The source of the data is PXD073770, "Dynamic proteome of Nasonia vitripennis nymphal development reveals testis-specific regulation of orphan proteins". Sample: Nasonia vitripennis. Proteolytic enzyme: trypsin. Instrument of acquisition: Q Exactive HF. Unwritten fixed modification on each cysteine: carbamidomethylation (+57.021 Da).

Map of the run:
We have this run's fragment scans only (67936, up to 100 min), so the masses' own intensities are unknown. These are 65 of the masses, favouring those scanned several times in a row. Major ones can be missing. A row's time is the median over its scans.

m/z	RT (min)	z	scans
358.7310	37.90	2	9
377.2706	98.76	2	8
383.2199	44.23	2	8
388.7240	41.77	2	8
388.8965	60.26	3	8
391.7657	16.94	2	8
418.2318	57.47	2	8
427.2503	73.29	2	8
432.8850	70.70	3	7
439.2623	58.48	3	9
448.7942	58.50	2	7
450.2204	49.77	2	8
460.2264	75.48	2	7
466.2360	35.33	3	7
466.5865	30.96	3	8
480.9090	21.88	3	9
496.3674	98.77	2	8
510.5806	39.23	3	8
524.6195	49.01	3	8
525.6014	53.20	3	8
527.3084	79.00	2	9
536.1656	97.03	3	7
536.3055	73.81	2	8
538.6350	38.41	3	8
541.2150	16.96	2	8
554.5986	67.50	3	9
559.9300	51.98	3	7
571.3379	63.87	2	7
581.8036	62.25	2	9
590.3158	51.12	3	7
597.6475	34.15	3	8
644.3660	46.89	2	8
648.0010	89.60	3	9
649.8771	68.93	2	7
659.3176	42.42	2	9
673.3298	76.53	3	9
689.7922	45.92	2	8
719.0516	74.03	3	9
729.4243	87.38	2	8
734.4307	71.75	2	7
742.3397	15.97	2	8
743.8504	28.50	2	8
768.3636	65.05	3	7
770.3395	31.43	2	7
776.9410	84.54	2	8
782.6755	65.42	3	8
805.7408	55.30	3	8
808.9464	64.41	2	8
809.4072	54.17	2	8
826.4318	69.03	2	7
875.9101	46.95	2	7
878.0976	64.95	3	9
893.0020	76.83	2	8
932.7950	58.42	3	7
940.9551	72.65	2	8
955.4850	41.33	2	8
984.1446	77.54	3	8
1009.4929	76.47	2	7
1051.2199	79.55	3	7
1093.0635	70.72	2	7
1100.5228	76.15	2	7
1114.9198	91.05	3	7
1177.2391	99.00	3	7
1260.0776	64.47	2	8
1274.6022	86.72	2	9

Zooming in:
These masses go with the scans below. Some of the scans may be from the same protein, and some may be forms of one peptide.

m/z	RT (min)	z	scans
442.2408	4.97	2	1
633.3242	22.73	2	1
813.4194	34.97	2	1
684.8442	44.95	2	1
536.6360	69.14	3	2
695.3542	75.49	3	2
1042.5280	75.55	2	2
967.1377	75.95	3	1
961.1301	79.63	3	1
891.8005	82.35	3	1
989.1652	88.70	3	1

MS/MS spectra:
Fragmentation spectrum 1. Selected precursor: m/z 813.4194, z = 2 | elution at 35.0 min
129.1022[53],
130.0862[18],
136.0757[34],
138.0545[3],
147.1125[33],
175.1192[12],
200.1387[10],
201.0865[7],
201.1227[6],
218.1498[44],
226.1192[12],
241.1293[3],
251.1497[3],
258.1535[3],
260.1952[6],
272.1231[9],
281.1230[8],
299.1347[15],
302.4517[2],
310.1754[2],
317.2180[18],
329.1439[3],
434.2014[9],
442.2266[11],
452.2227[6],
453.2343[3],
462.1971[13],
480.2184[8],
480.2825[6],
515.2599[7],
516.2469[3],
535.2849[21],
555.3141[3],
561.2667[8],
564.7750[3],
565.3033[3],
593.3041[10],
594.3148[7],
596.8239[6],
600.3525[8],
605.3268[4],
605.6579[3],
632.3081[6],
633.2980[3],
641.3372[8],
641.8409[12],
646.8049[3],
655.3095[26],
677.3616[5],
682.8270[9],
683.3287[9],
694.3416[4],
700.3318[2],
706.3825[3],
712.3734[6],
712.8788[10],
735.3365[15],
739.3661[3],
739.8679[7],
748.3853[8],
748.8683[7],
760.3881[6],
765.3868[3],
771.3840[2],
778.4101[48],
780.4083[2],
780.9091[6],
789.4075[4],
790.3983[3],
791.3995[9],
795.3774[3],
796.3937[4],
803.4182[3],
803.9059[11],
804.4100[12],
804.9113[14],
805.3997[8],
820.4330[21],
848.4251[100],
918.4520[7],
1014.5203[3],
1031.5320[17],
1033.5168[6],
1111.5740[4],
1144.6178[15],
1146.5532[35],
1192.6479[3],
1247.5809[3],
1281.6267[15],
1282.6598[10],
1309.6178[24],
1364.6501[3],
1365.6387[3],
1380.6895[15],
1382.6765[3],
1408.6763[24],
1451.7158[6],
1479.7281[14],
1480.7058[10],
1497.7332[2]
Fragment annotation: {"y1-H2O": 129.1022, "y1-NH3": 130.0862, "Imm-Y": 136.0757, "y1": 147.1125, "y2-H2O": 200.1387, "y2-NH3": 201.1227, "y2": 218.1498, "b2-NH3": 241.1293, "b2": 258.1535, "internal PSN-H2O": 281.1230, "internal PSN": 299.1347, "y3": 317.2180, "internal PSNY": 462.1971, "y4": 480.2825, "b4": 515.2599, "internal PSNYV": 561.2667, "b10-H2O++": 564.7750, "y5": 594.3148, "b11-NH3++": 646.8049, "b11++": 655.3095, "b6": 735.3365, "y7-H2O": 760.3881, "y7": 778.4101, "precursor-H2O++": 804.4100, "precursor-NH3++": 804.9113, "a7": 820.4330, "b7": 848.4251, "y10": 1111.5740, "b10": 1146.5532, "a11": 1281.6267, "b11": 1309.6178, "a12": 1380.6895, "b12": 1408.6763, "b13": 1479.7281}
Shortlist:
  TRQEGYIPSNYVAK | 99%

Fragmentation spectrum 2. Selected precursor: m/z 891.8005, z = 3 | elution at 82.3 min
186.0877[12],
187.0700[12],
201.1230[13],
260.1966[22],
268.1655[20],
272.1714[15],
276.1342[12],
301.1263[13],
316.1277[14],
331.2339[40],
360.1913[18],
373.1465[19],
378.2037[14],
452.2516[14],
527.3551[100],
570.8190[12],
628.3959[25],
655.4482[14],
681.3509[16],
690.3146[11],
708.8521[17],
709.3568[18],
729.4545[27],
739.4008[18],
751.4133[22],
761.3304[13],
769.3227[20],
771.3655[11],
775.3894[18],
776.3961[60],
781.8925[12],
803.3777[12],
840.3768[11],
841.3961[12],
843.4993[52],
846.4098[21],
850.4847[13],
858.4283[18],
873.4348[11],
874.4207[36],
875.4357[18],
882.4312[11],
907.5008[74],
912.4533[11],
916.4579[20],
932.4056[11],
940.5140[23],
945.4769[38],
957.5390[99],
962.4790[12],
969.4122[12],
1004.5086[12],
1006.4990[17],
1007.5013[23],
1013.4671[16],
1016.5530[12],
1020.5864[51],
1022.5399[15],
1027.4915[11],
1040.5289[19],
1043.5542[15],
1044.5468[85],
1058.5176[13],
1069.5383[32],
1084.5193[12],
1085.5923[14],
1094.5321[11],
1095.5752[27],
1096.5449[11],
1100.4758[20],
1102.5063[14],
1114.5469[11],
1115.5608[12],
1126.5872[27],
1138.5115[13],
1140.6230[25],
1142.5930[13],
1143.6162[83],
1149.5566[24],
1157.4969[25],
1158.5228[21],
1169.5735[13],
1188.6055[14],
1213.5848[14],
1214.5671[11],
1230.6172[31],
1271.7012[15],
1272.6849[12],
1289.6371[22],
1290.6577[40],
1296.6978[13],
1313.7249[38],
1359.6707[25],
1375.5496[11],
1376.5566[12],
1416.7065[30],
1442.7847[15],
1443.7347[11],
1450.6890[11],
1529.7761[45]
Fragment annotation: {"y2": 260.1966, "internal PVA": 268.1655, "y3": 331.2339, "y5": 527.3551, "y6": 628.3959, "b13++": 708.8521, "b13++ M+1": 709.3568, "y7": 729.4545, "y8": 843.4993, "b15++": 858.4283, "y9-NH3": 940.5140, "b9": 945.4769, "y9": 957.5390, "a10": 1016.5530, "b10": 1044.5468, "y20-H2O++": 1114.5469, "y10-NH3": 1126.5872, "y10": 1143.6162, "b11-NH3": 1213.5848, "b11": 1230.6172, "y12-NH3": 1296.6978, "y12": 1313.7249, "b12": 1359.6707, "b13": 1416.7065, "y13": 1442.7847, "b14": 1529.7761}
Shortlist:
  KLGQGQFGEVWEGLWNNTTPVAIK isolated at M+1 | 99%

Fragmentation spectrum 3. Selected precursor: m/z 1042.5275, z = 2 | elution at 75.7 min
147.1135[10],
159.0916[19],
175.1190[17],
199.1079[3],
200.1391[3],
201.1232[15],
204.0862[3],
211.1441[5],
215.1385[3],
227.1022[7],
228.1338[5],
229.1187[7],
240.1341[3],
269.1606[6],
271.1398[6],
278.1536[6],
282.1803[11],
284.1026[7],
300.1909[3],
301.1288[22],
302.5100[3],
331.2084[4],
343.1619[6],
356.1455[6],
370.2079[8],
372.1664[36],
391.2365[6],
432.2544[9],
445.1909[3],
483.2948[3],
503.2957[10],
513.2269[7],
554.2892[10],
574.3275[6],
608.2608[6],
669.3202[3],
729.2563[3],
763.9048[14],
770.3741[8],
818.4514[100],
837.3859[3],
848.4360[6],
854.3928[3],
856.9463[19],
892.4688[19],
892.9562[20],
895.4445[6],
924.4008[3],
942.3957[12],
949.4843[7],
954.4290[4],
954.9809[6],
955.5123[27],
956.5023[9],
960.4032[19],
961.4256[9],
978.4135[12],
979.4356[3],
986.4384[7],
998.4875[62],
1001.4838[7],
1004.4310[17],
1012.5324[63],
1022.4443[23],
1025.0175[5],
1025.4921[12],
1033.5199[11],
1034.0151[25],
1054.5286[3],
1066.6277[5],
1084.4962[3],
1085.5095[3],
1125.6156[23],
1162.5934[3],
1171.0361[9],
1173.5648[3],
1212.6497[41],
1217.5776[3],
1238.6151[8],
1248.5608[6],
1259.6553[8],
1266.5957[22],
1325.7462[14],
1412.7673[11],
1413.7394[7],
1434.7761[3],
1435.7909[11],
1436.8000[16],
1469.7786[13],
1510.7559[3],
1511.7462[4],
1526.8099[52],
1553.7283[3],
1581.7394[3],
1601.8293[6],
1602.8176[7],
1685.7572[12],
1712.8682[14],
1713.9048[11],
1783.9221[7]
Fragment annotation: {"Imm-W": 159.0916, "y1": 175.1190, "internal SL": 201.1232, "b2-NH3": 284.1026, "b2": 301.1288, "y3": 331.2084, "b3": 372.1664, "y4": 432.2544, "y5": 503.2957, "y6": 574.3275, "y16++": 763.9048, "y8": 818.4514, "y17-NH3++": 848.4360, "b8-H2O": 854.3928, "y17++": 856.9463, "y18++": 892.4688, "b9-NH3": 942.3957, "y19++": 949.4843, "y9": 955.5123, "y10": 1012.5324, "precursor-H2O++": 1033.5199, "precursor-NH3++": 1034.0151, "y11": 1125.6156, "y12": 1212.6497, "b12": 1266.5957, "y13": 1325.7462, "y14": 1412.7673, "y15": 1469.7786, "y16": 1526.8099, "b15": 1581.7394, "y17": 1712.8682, "y18": 1783.9221}
Shortlist:
  WNAWGGSLSIGHPFAATGVR | 99%

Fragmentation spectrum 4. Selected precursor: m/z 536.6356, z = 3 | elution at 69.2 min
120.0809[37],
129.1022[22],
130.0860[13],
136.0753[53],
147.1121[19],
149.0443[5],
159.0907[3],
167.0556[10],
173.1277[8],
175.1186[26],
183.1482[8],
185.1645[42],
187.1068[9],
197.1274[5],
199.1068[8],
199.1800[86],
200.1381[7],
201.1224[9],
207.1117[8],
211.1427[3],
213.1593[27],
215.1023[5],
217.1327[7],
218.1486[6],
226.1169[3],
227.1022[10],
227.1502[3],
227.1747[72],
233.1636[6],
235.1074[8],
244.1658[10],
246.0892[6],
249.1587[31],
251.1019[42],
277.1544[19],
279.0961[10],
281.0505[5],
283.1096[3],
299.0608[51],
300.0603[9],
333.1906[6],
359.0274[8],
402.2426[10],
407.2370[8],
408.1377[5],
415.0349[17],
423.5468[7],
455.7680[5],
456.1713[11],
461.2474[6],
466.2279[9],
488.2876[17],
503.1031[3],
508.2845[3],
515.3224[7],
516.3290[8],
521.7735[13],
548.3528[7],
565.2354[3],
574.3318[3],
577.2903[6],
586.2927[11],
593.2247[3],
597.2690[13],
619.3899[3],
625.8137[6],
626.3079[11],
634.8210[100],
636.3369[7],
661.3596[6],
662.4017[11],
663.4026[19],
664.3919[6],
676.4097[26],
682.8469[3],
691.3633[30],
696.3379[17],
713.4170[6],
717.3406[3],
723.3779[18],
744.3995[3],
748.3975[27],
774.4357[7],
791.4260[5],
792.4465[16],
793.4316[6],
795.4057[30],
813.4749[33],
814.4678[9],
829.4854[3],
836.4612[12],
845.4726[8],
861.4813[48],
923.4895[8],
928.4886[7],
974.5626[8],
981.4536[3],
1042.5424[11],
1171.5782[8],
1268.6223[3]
Fragment annotation: {"Imm-F": 120.0809, "y1": 175.1186, "a2": 199.1800, "b2": 227.1747, "y7++": 407.2370, "y11+++": 423.5468, "internal PEND": 456.1713, "y9++": 521.7735, "y4": 548.3528, "y10-H2O++": 577.2903, "y10++": 586.2927, "internal PENDH": 593.2247, "y5": 619.3899, "y11-H2O++": 625.8137, "y11-NH3++": 626.3079, "y11++": 634.8210, "y6": 676.4097, "y12-NH3++": 682.8469, "y12++": 691.3633, "y7": 813.4749, "y8": 928.4886, "y9": 1042.5424, "y10": 1171.5782, "y11": 1268.6223}
Shortlist:
  LLLPENDHGAFLIR | 99%

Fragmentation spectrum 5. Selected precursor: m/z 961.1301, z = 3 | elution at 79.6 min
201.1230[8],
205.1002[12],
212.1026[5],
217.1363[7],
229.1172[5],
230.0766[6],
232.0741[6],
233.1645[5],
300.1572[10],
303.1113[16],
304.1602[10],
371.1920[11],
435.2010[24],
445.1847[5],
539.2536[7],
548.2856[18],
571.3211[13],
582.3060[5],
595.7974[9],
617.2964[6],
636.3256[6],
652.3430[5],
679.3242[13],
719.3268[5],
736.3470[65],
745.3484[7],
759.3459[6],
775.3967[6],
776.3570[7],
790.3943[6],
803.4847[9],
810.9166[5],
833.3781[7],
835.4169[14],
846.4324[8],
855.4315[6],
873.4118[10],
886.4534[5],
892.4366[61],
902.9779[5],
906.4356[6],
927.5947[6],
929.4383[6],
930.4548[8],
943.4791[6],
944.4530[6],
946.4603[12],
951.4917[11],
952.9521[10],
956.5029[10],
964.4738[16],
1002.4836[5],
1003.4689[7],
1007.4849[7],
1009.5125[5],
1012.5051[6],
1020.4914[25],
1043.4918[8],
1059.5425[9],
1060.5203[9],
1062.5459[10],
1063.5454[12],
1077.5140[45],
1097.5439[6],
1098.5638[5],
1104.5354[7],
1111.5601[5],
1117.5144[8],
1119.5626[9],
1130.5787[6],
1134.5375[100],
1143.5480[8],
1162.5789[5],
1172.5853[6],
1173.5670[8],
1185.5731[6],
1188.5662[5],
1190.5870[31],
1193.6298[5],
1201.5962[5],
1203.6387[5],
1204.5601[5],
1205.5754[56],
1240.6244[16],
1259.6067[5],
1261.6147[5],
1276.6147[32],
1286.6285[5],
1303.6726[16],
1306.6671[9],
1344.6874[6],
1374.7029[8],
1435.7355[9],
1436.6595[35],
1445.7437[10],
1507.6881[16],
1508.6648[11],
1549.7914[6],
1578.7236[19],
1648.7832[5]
Fragment annotation: {"a2": 217.1363, "internal AC": 232.0741, "internal AAC": 303.1113, "y2": 304.1602, "y3": 435.2010, "b9++": 539.2536, "y4": 548.2856, "b10++": 595.7974, "b5": 617.2964, "b11++": 652.3430, "y5": 679.3242, "y6-NH3": 719.3268, "y6": 736.3470, "b6": 745.3484, "y7": 835.4169, "b7": 873.4118, "y8": 892.4366, "b8": 1020.4914, "b9": 1077.5140, "y11-NH3": 1117.5144, "y11": 1134.5375, "b10-H2O": 1172.5853, "b10-NH3": 1173.5670, "b10": 1190.5870, "y12": 1205.5754, "y13": 1276.6147, "b11": 1303.6726, "b12": 1374.7029, "y14": 1436.6595, "b13": 1445.7437, "y15": 1507.6881, "y16": 1578.7236}
Shortlist:
  MIKEDQQFGLIAACAAGGQGVGMIMER | 99%

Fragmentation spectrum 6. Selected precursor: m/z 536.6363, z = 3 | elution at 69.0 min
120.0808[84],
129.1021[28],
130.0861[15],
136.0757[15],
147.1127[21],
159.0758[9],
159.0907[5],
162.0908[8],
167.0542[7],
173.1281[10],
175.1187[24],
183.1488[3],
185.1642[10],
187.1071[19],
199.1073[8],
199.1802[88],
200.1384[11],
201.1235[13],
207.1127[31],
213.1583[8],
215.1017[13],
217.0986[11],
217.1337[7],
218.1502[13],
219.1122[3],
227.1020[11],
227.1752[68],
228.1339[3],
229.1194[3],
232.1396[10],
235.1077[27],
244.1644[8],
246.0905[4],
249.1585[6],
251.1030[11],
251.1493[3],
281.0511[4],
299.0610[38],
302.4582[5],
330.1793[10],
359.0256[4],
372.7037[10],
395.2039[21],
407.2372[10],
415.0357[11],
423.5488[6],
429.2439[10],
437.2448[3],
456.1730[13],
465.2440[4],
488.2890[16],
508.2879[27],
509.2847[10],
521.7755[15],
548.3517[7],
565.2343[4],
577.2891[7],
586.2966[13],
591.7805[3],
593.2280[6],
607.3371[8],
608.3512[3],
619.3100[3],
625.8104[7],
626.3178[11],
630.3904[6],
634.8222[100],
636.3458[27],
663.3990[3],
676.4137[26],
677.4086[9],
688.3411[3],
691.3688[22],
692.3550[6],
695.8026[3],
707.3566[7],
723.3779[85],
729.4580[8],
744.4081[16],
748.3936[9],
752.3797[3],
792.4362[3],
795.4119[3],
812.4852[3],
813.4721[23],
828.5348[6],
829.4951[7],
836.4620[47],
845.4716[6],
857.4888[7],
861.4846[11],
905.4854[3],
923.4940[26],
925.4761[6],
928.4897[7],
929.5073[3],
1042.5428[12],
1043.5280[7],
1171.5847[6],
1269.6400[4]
The same precursor as scan 4 and at about the same time. Shared peaks include scan 4's y7++, y9, y9++, y10, y10++, y11++, y11+++ and y12++.
Fragment annotation: {"Imm-F": 120.0808, "y1": 175.1187, "a2": 199.1802, "b2": 227.1752, "y7++": 407.2372, "y11+++": 423.5488, "internal PEND": 456.1730, "y9++": 521.7755, "y4": 548.3517, "y10-H2O++": 577.2891, "y10++": 586.2966, "internal PENDH": 593.2280, "y11-H2O++": 625.8104, "y11++": 634.8222, "y6": 676.4137, "y12++": 691.3688, "y7": 813.4721, "y9": 1042.5428, "y10": 1171.5847}
Shortlist:
  LLLPENDHGAFLIR | 99%

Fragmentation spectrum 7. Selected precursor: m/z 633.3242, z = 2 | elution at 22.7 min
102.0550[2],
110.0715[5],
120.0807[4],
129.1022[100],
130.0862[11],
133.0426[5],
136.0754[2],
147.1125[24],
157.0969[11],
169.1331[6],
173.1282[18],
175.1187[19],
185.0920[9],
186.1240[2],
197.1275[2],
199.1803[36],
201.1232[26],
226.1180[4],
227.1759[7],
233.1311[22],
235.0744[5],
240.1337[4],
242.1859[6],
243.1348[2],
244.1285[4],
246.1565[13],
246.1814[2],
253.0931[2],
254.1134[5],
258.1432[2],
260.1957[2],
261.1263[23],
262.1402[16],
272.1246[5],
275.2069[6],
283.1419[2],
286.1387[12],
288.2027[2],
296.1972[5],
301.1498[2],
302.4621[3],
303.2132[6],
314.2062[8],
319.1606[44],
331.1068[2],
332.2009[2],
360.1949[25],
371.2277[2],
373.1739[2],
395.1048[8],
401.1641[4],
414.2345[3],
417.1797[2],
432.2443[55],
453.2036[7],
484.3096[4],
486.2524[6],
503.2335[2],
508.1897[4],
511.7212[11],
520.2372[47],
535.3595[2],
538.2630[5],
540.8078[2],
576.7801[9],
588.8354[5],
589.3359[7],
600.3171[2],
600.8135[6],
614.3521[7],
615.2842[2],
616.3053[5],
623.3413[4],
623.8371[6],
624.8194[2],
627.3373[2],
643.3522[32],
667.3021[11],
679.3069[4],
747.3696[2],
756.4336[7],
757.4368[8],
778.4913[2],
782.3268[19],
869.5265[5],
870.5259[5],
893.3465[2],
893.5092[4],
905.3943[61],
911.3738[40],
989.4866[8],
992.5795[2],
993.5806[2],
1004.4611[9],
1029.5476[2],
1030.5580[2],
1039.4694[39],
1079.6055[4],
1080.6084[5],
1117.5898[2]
Fragment annotation: {"Imm-E": 102.0550, "Imm-Y": 136.0754, "y1": 175.1187, "a2": 199.1803, "b2": 227.1759, "y2": 246.1565, "internal IKE": 371.2277, "internal KED": 373.1739, "b4": 484.3096, "internal IKED": 486.2524, "y8-NH3++": 511.7212, "y8++": 520.2372, "y4": 538.2630, "y9++": 576.7801, "y5": 667.3021, "y6": 782.3268, "y7": 911.3738, "y8": 1039.4694}
Shortlist:
  LIKEDEYEAR | 99%

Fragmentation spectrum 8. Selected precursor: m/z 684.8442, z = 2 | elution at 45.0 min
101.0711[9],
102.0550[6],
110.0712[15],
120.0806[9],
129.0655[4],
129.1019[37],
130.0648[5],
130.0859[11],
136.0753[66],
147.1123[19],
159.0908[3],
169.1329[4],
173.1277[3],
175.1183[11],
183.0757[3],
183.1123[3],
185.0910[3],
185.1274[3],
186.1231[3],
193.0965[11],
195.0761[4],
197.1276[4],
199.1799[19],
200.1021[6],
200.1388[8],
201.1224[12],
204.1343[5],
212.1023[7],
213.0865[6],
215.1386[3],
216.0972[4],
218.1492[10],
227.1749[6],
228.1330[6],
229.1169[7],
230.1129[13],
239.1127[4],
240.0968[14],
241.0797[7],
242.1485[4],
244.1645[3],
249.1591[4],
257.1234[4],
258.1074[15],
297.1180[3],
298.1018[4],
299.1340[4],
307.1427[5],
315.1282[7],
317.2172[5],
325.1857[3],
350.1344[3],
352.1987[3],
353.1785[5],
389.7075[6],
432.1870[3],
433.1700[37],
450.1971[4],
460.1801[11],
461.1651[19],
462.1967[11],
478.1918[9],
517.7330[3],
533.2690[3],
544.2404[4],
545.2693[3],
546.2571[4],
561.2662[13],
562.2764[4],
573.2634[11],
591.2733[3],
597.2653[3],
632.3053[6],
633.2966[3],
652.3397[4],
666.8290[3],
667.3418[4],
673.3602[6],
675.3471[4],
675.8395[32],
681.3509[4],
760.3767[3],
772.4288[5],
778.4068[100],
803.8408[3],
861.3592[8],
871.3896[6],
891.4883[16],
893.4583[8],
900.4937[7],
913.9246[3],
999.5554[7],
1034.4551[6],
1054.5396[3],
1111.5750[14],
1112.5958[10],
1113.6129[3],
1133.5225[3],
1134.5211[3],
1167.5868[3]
Relative to scan 1, the neutral mass is about 257.15 Da lighter. Recurring here: that scan's y1, y2, y3, y7 and y10. Shifted by that mass: scan 1's b4 to 258.1074 (b2 here), b6 to 478.1918 (b4 here), b7 to 591.2733 (b5 here).
Fragment annotation: {"a1": 101.0711, "Imm-E": 102.0550, "y1-H2O": 129.1019, "y1-NH3": 130.0859, "Imm-Y": 136.0753, "y1": 147.1123, "internal PS": 185.0910, "y2-H2O": 200.1388, "y2-NH3": 201.1224, "y2": 218.1492, "a2": 230.1129, "b2-H2O": 240.0968, "b2-NH3": 241.0797, "b2": 258.1074, "b3-H2O": 297.1180, "b3-NH3": 298.1018, "internal PSN": 299.1340, "b3": 315.1282, "y3": 317.2172, "internal EGY": 350.1344, "y7++": 389.7075, "a4": 450.1971, "b4-H2O": 460.1801, "b4-NH3": 461.1651, "internal PSNY": 462.1967, "b4": 478.1918, "internal PSNYV": 561.2662, "b5-H2O": 573.2634, "b5": 591.2733, "internal PSNYVA": 632.3053, "precursor-H2O++": 675.8395, "y6": 681.3509, "y7": 778.4068, "b8-H2O": 871.3896, "y8": 891.4883, "b9-H2O": 1034.4551, "y10": 1111.5750, "b10-H2O": 1133.5225, "b10-H2O M+1": 1134.5211}
Shortlist:
  QEGYIPSNYVAK | 99%

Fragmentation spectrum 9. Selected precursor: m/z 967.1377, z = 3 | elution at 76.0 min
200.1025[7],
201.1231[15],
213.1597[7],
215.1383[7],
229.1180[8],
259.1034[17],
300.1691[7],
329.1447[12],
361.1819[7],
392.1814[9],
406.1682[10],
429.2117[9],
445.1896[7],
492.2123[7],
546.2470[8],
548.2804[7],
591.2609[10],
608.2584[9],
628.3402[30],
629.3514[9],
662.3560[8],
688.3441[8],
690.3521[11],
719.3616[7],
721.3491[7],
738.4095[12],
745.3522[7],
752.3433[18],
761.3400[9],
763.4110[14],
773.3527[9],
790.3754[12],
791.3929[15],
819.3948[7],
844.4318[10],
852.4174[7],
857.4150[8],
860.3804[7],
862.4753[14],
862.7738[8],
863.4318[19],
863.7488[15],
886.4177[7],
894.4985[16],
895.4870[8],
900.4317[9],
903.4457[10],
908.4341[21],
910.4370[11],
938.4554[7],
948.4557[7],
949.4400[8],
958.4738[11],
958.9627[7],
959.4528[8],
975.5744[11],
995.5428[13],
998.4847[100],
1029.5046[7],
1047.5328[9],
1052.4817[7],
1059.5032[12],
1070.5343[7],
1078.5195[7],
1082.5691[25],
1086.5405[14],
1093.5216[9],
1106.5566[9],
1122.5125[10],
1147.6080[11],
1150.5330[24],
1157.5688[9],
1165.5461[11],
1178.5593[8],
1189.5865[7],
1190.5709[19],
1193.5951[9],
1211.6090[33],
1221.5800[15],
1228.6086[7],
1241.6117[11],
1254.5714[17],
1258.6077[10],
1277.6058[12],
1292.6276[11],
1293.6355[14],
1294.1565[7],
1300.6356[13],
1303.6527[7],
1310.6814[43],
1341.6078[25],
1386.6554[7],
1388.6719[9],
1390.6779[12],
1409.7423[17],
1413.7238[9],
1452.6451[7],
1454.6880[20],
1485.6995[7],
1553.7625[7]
Fragment annotation: {"y4": 548.2804, "y6-CH4SO": 688.3441, "b6": 745.3522, "y6": 752.3433, "y8-CH4SO": 844.4318, "y8": 908.4341, "b9-H2O": 1059.5032, "y11-CH4SO": 1086.5405, "y10": 1093.5216, "y11": 1150.5330, "y12-CH4SO": 1157.5688, "b10": 1190.5709, "y12": 1221.5800, "y13-CH4SO": 1228.6086, "y24-NH3++": 1254.5714, "y13": 1292.6276, "y13 M+1": 1293.6355, "b11": 1303.6527, "y14": 1452.6451}
Shortlist:
  MIKEDQQFGLIAACAAGGQGVGM(ox)IMER isolated at M+2 | 70%
  MIKEDQQFGLIAACAAGGQGVGMIM(ox)ER isolated at M+2 | 20%
The peaks do not settle the modification site.

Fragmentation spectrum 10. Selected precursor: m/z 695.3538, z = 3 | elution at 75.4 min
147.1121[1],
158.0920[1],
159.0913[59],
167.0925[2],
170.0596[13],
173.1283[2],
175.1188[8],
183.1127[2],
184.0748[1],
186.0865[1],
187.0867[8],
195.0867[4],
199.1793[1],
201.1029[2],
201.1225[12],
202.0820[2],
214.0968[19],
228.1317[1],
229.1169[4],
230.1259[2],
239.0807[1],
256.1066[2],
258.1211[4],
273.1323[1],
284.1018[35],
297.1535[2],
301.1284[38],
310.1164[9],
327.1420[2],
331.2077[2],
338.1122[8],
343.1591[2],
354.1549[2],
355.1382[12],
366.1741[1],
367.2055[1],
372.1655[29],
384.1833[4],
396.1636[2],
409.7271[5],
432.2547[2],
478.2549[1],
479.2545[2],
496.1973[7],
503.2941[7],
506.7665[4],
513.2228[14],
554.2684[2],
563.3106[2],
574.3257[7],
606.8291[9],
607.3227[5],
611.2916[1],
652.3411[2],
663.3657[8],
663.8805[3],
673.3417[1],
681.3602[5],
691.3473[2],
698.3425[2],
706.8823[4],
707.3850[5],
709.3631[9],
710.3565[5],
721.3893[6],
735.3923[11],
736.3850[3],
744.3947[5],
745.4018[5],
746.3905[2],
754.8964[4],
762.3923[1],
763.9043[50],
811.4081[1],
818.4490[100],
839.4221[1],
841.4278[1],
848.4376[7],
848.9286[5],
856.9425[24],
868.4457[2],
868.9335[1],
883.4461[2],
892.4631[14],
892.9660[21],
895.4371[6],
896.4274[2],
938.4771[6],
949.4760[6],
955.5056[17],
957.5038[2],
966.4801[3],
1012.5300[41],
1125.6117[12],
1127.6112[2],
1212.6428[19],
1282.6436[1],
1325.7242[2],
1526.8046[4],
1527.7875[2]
Same neutral mass as scan 3, in a different charge state and at about the same time. Shared peaks include that scan's y11, y12, y13, y16, y16++, y17++, y18++ and y19++.
Fragment annotation: {"y1-NH3": 158.0920, "Imm-W": 159.0913, "internal GH-CO": 167.0925, "internal SL-CO": 173.1283, "y1": 175.1188, "internal SL-H2O": 183.1127, "internal NA": 186.0865, "internal GH": 195.0867, "internal SL": 201.1225, "internal GGS": 202.0820, "internal AW-CO": 230.1259, "internal AW": 258.1211, "a2": 273.1323, "b2-NH3": 284.1018, "b2": 301.1284, "y3": 331.2077, "b3-H2O": 354.1549, "b3-NH3": 355.1382, "b3": 372.1655, "y8++": 409.7271, "y4": 432.2547, "y9++": 478.2549, "y5": 503.2941, "y10++": 506.7665, "y11++": 563.3106, "y6": 574.3257, "y12++": 606.8291, "y13++": 663.3657, "y14++": 706.8823, "y14++ M+1": 707.3850, "y7": 721.3893, "y15++": 735.3923, "y16-H2O++": 754.8964, "y16++": 763.9043, "y8": 818.4490, "y17-NH3++": 848.4376, "y17++": 856.9425, "y18-H2O++": 883.4461, "y18++": 892.4631, "y18++ M+1": 892.9660, "y9-NH3": 938.4771, "y19++": 949.4760, "y9": 955.5056, "y10": 1012.5300, "y11": 1125.6117, "y12": 1212.6428, "y13": 1325.7242, "y16": 1526.8046}
Shortlist:
  WNAWGGSLSIGHPFAATGVR | 99%

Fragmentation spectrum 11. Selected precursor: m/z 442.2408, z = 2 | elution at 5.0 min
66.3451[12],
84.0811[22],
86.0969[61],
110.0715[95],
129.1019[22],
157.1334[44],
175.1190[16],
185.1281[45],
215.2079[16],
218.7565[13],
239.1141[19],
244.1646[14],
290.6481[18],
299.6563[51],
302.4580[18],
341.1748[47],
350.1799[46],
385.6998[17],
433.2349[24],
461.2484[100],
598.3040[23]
Fragment annotation: {"Imm-L/I": 86.0969, "Imm-H": 110.0715, "a2": 157.1334, "y1": 175.1190, "b2": 185.1281, "internal TH": 239.1141, "y5-H2O++": 290.6481, "y5++": 299.6563, "y6-H2O++": 341.1748, "y6++": 350.1799, "y7++": 385.6998, "precursor-H2O++": 433.2349, "y4": 461.2484, "y5": 598.3040}
Shortlist:
  LATHTANR | 99%

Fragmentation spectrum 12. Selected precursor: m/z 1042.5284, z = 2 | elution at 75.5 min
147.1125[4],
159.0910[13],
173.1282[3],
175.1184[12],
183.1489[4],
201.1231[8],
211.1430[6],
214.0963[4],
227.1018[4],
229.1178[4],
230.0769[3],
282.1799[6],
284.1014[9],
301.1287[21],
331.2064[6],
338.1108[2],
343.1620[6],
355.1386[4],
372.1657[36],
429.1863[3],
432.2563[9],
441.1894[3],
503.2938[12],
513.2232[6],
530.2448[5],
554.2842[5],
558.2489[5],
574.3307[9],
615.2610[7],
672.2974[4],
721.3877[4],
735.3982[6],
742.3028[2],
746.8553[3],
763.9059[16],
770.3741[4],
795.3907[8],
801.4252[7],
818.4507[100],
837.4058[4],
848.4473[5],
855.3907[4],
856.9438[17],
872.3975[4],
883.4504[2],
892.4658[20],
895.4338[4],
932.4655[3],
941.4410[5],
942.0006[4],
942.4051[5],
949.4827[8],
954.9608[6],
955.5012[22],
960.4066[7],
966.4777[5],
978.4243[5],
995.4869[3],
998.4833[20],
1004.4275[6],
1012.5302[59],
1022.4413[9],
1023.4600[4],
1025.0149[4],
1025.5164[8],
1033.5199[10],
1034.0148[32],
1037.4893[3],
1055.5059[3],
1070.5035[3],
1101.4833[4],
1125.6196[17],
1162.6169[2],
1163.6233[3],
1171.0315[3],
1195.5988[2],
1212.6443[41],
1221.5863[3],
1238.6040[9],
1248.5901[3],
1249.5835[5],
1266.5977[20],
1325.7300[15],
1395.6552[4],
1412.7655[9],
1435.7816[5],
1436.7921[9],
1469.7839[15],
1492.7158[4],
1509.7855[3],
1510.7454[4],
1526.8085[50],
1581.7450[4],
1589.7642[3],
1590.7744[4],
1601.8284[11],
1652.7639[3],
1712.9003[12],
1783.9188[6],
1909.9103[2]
Same precursor as scan 3 and at about the same time. Recurring here: scan 3's y15, y16, y16++, y17, y17++, y18, y18++ and y19++.
Fragment annotation: {"Imm-W": 159.0910, "internal SL-CO": 173.1282, "y1": 175.1184, "internal SL": 201.1231, "b2-NH3": 284.1014, "b2": 301.1287, "y3": 331.2064, "b3-NH3": 355.1386, "b3": 372.1657, "internal NAWG": 429.1863, "y4": 432.2563, "y5": 503.2938, "b4": 558.2489, "y6": 574.3307, "b5": 615.2610, "b6": 672.2974, "y7": 721.3877, "y15++": 735.3982, "b7-NH3": 742.3028, "b14-H2O++": 746.8553, "y16++": 763.9059, "y8-NH3": 801.4252, "y8": 818.4507, "b8-NH3": 855.3907, "y17++": 856.9438, "b8": 872.3975, "y18-H2O++": 883.4504, "y18++": 892.4658, "b9-NH3": 942.4051, "y19++": 949.4827, "y9": 955.5012, "y10": 1012.5302, "precursor-H2O++": 1033.5199, "precursor-NH3++": 1034.0148, "b10-NH3": 1055.5059, "y11": 1125.6196, "y12": 1212.6443, "a12": 1238.6040, "b12-H2O": 1248.5901, "b12-NH3": 1249.5835, "b12": 1266.5977, "y13": 1325.7300, "y14": 1412.7655, "y15": 1469.7839, "b14-H2O": 1492.7158, "y16-NH3": 1509.7855, "y16": 1526.8085, "b15": 1581.7450, "y17": 1712.9003, "y18": 1783.9188, "b19": 1909.9103}
Shortlist:
  WNAWGGSLSIGHPFAATGVR | 99%

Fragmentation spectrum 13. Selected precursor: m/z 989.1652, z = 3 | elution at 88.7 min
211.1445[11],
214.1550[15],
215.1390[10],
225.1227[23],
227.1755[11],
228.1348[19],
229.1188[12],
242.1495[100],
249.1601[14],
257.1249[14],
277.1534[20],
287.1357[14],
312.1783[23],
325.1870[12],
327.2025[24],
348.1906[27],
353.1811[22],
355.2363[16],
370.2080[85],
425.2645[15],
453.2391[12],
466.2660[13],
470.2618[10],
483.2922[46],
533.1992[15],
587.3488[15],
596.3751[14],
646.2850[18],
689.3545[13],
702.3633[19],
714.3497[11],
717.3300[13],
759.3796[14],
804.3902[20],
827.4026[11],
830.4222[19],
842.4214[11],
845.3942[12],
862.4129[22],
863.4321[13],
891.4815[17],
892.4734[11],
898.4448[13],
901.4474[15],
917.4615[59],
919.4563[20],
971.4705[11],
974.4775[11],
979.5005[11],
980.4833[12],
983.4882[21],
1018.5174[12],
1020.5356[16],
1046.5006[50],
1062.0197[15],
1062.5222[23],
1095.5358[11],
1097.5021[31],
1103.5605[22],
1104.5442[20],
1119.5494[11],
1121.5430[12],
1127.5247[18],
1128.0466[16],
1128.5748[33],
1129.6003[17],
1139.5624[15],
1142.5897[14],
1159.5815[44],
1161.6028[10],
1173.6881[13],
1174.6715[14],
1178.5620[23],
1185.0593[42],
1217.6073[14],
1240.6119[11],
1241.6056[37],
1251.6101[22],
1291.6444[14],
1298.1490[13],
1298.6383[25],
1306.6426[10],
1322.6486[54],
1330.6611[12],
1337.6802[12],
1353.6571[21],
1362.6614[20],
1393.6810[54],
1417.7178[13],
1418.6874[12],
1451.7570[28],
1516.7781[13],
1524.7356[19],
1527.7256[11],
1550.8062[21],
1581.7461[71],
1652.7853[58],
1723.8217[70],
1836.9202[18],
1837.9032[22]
Fragment annotation: {"a2": 214.1550, "b2-NH3": 225.1227, "internal LI": 227.1755, "internal ID": 229.1188, "b2": 242.1495, "internal YL-CO": 249.1601, "internal QQ": 257.1249, "internal YL": 277.1534, "internal SAQ": 287.1357, "y2": 312.1783, "internal AYL": 348.1906, "b3-NH3": 353.1811, "internal QLI": 355.2363, "b3": 370.2080, "y3": 425.2645, "b4-NH3": 466.2660, "internal QLID": 470.2618, "b4": 483.2922, "b5": 596.3751, "y5": 702.3633, "y6": 830.4222, "y15++": 862.4129, "y7": 917.4615, "y17-NH3++": 974.4775, "b9-NH3": 983.4882, "y18++": 1018.5174, "y8": 1046.5006, "y19++": 1062.0197, "y19++ M+1": 1062.5222, "y20++": 1127.5247, "b10": 1128.5748, "y9": 1159.5815, "y21++": 1185.0593, "y22++": 1241.6056, "y23++": 1298.1490, "y10": 1322.6486, "y24-NH3++": 1353.6571, "y11": 1393.6810, "y12": 1524.7356, "y13": 1581.7461, "y14": 1652.7853, "y15": 1723.8217, "y16": 1836.9202}
Shortlist:
  LQQLIDMSAQIAAGMAYLESQNYIHR isolated at M+1 | 99%

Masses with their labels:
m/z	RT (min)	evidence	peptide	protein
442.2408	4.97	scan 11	LATHTANR	acetyl-CoA C-acyltransferase (A0A7M7GBC1)
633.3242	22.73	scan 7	LIKEDEYEAR	Tyrosine-protein kinase (A0A7M7GDP3)
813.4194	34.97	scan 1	TRQEGYIPSNYVAK	Tyrosine-protein kinase (A0A7M7GDP3)
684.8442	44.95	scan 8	QEGYIPSNYVAK	Tyrosine-protein kinase (A0A7M7GDP3)
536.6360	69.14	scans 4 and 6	LLLPENDHGAFLIR	Tyrosine-protein kinase (A0A7M7GDP3)
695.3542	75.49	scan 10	WNAWGGSLSIGHPFAATGVR	acetyl-CoA C-acyltransferase (A0A7M7GBC1)
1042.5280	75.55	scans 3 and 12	WNAWGGSLSIGHPFAATGVR	acetyl-CoA C-acyltransferase (A0A7M7GBC1)
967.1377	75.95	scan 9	MIKEDQQFGLIAACAAGGQGVGM(ox)IMER isolated at M+2 (site uncertain)	acetyl-CoA C-acyltransferase (A0A7M7GBC1)
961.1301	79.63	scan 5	MIKEDQQFGLIAACAAGGQGVGMIMER	acetyl-CoA C-acyltransferase (A0A7M7GBC1)
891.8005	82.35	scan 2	KLGQGQFGEVWEGLWNNTTPVAIK isolated at M+1	Tyrosine-protein kinase (A0A7M7GDP3)
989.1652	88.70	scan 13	LQQLIDMSAQIAAGMAYLESQNYIHR isolated at M+1	Tyrosine-protein kinase (A0A7M7GDP3)

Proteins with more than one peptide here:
- Scans 1, 2, 4, 6, 7, 8 and 13: 6 peptides of Tyrosine-protein kinase (100122717, A0A7M7GDP3). These scans cover residues 99-112, 135-148, 244-267, 332-357 and 382-391 of its 505 residues.
- Scans 3, 5, 9, 10, 11 and 12: 3 peptides of acetyl-CoA C-acyltransferase (100115579, A0A7M7GBC1). These scans cover residues 411-465 of its 471 residues.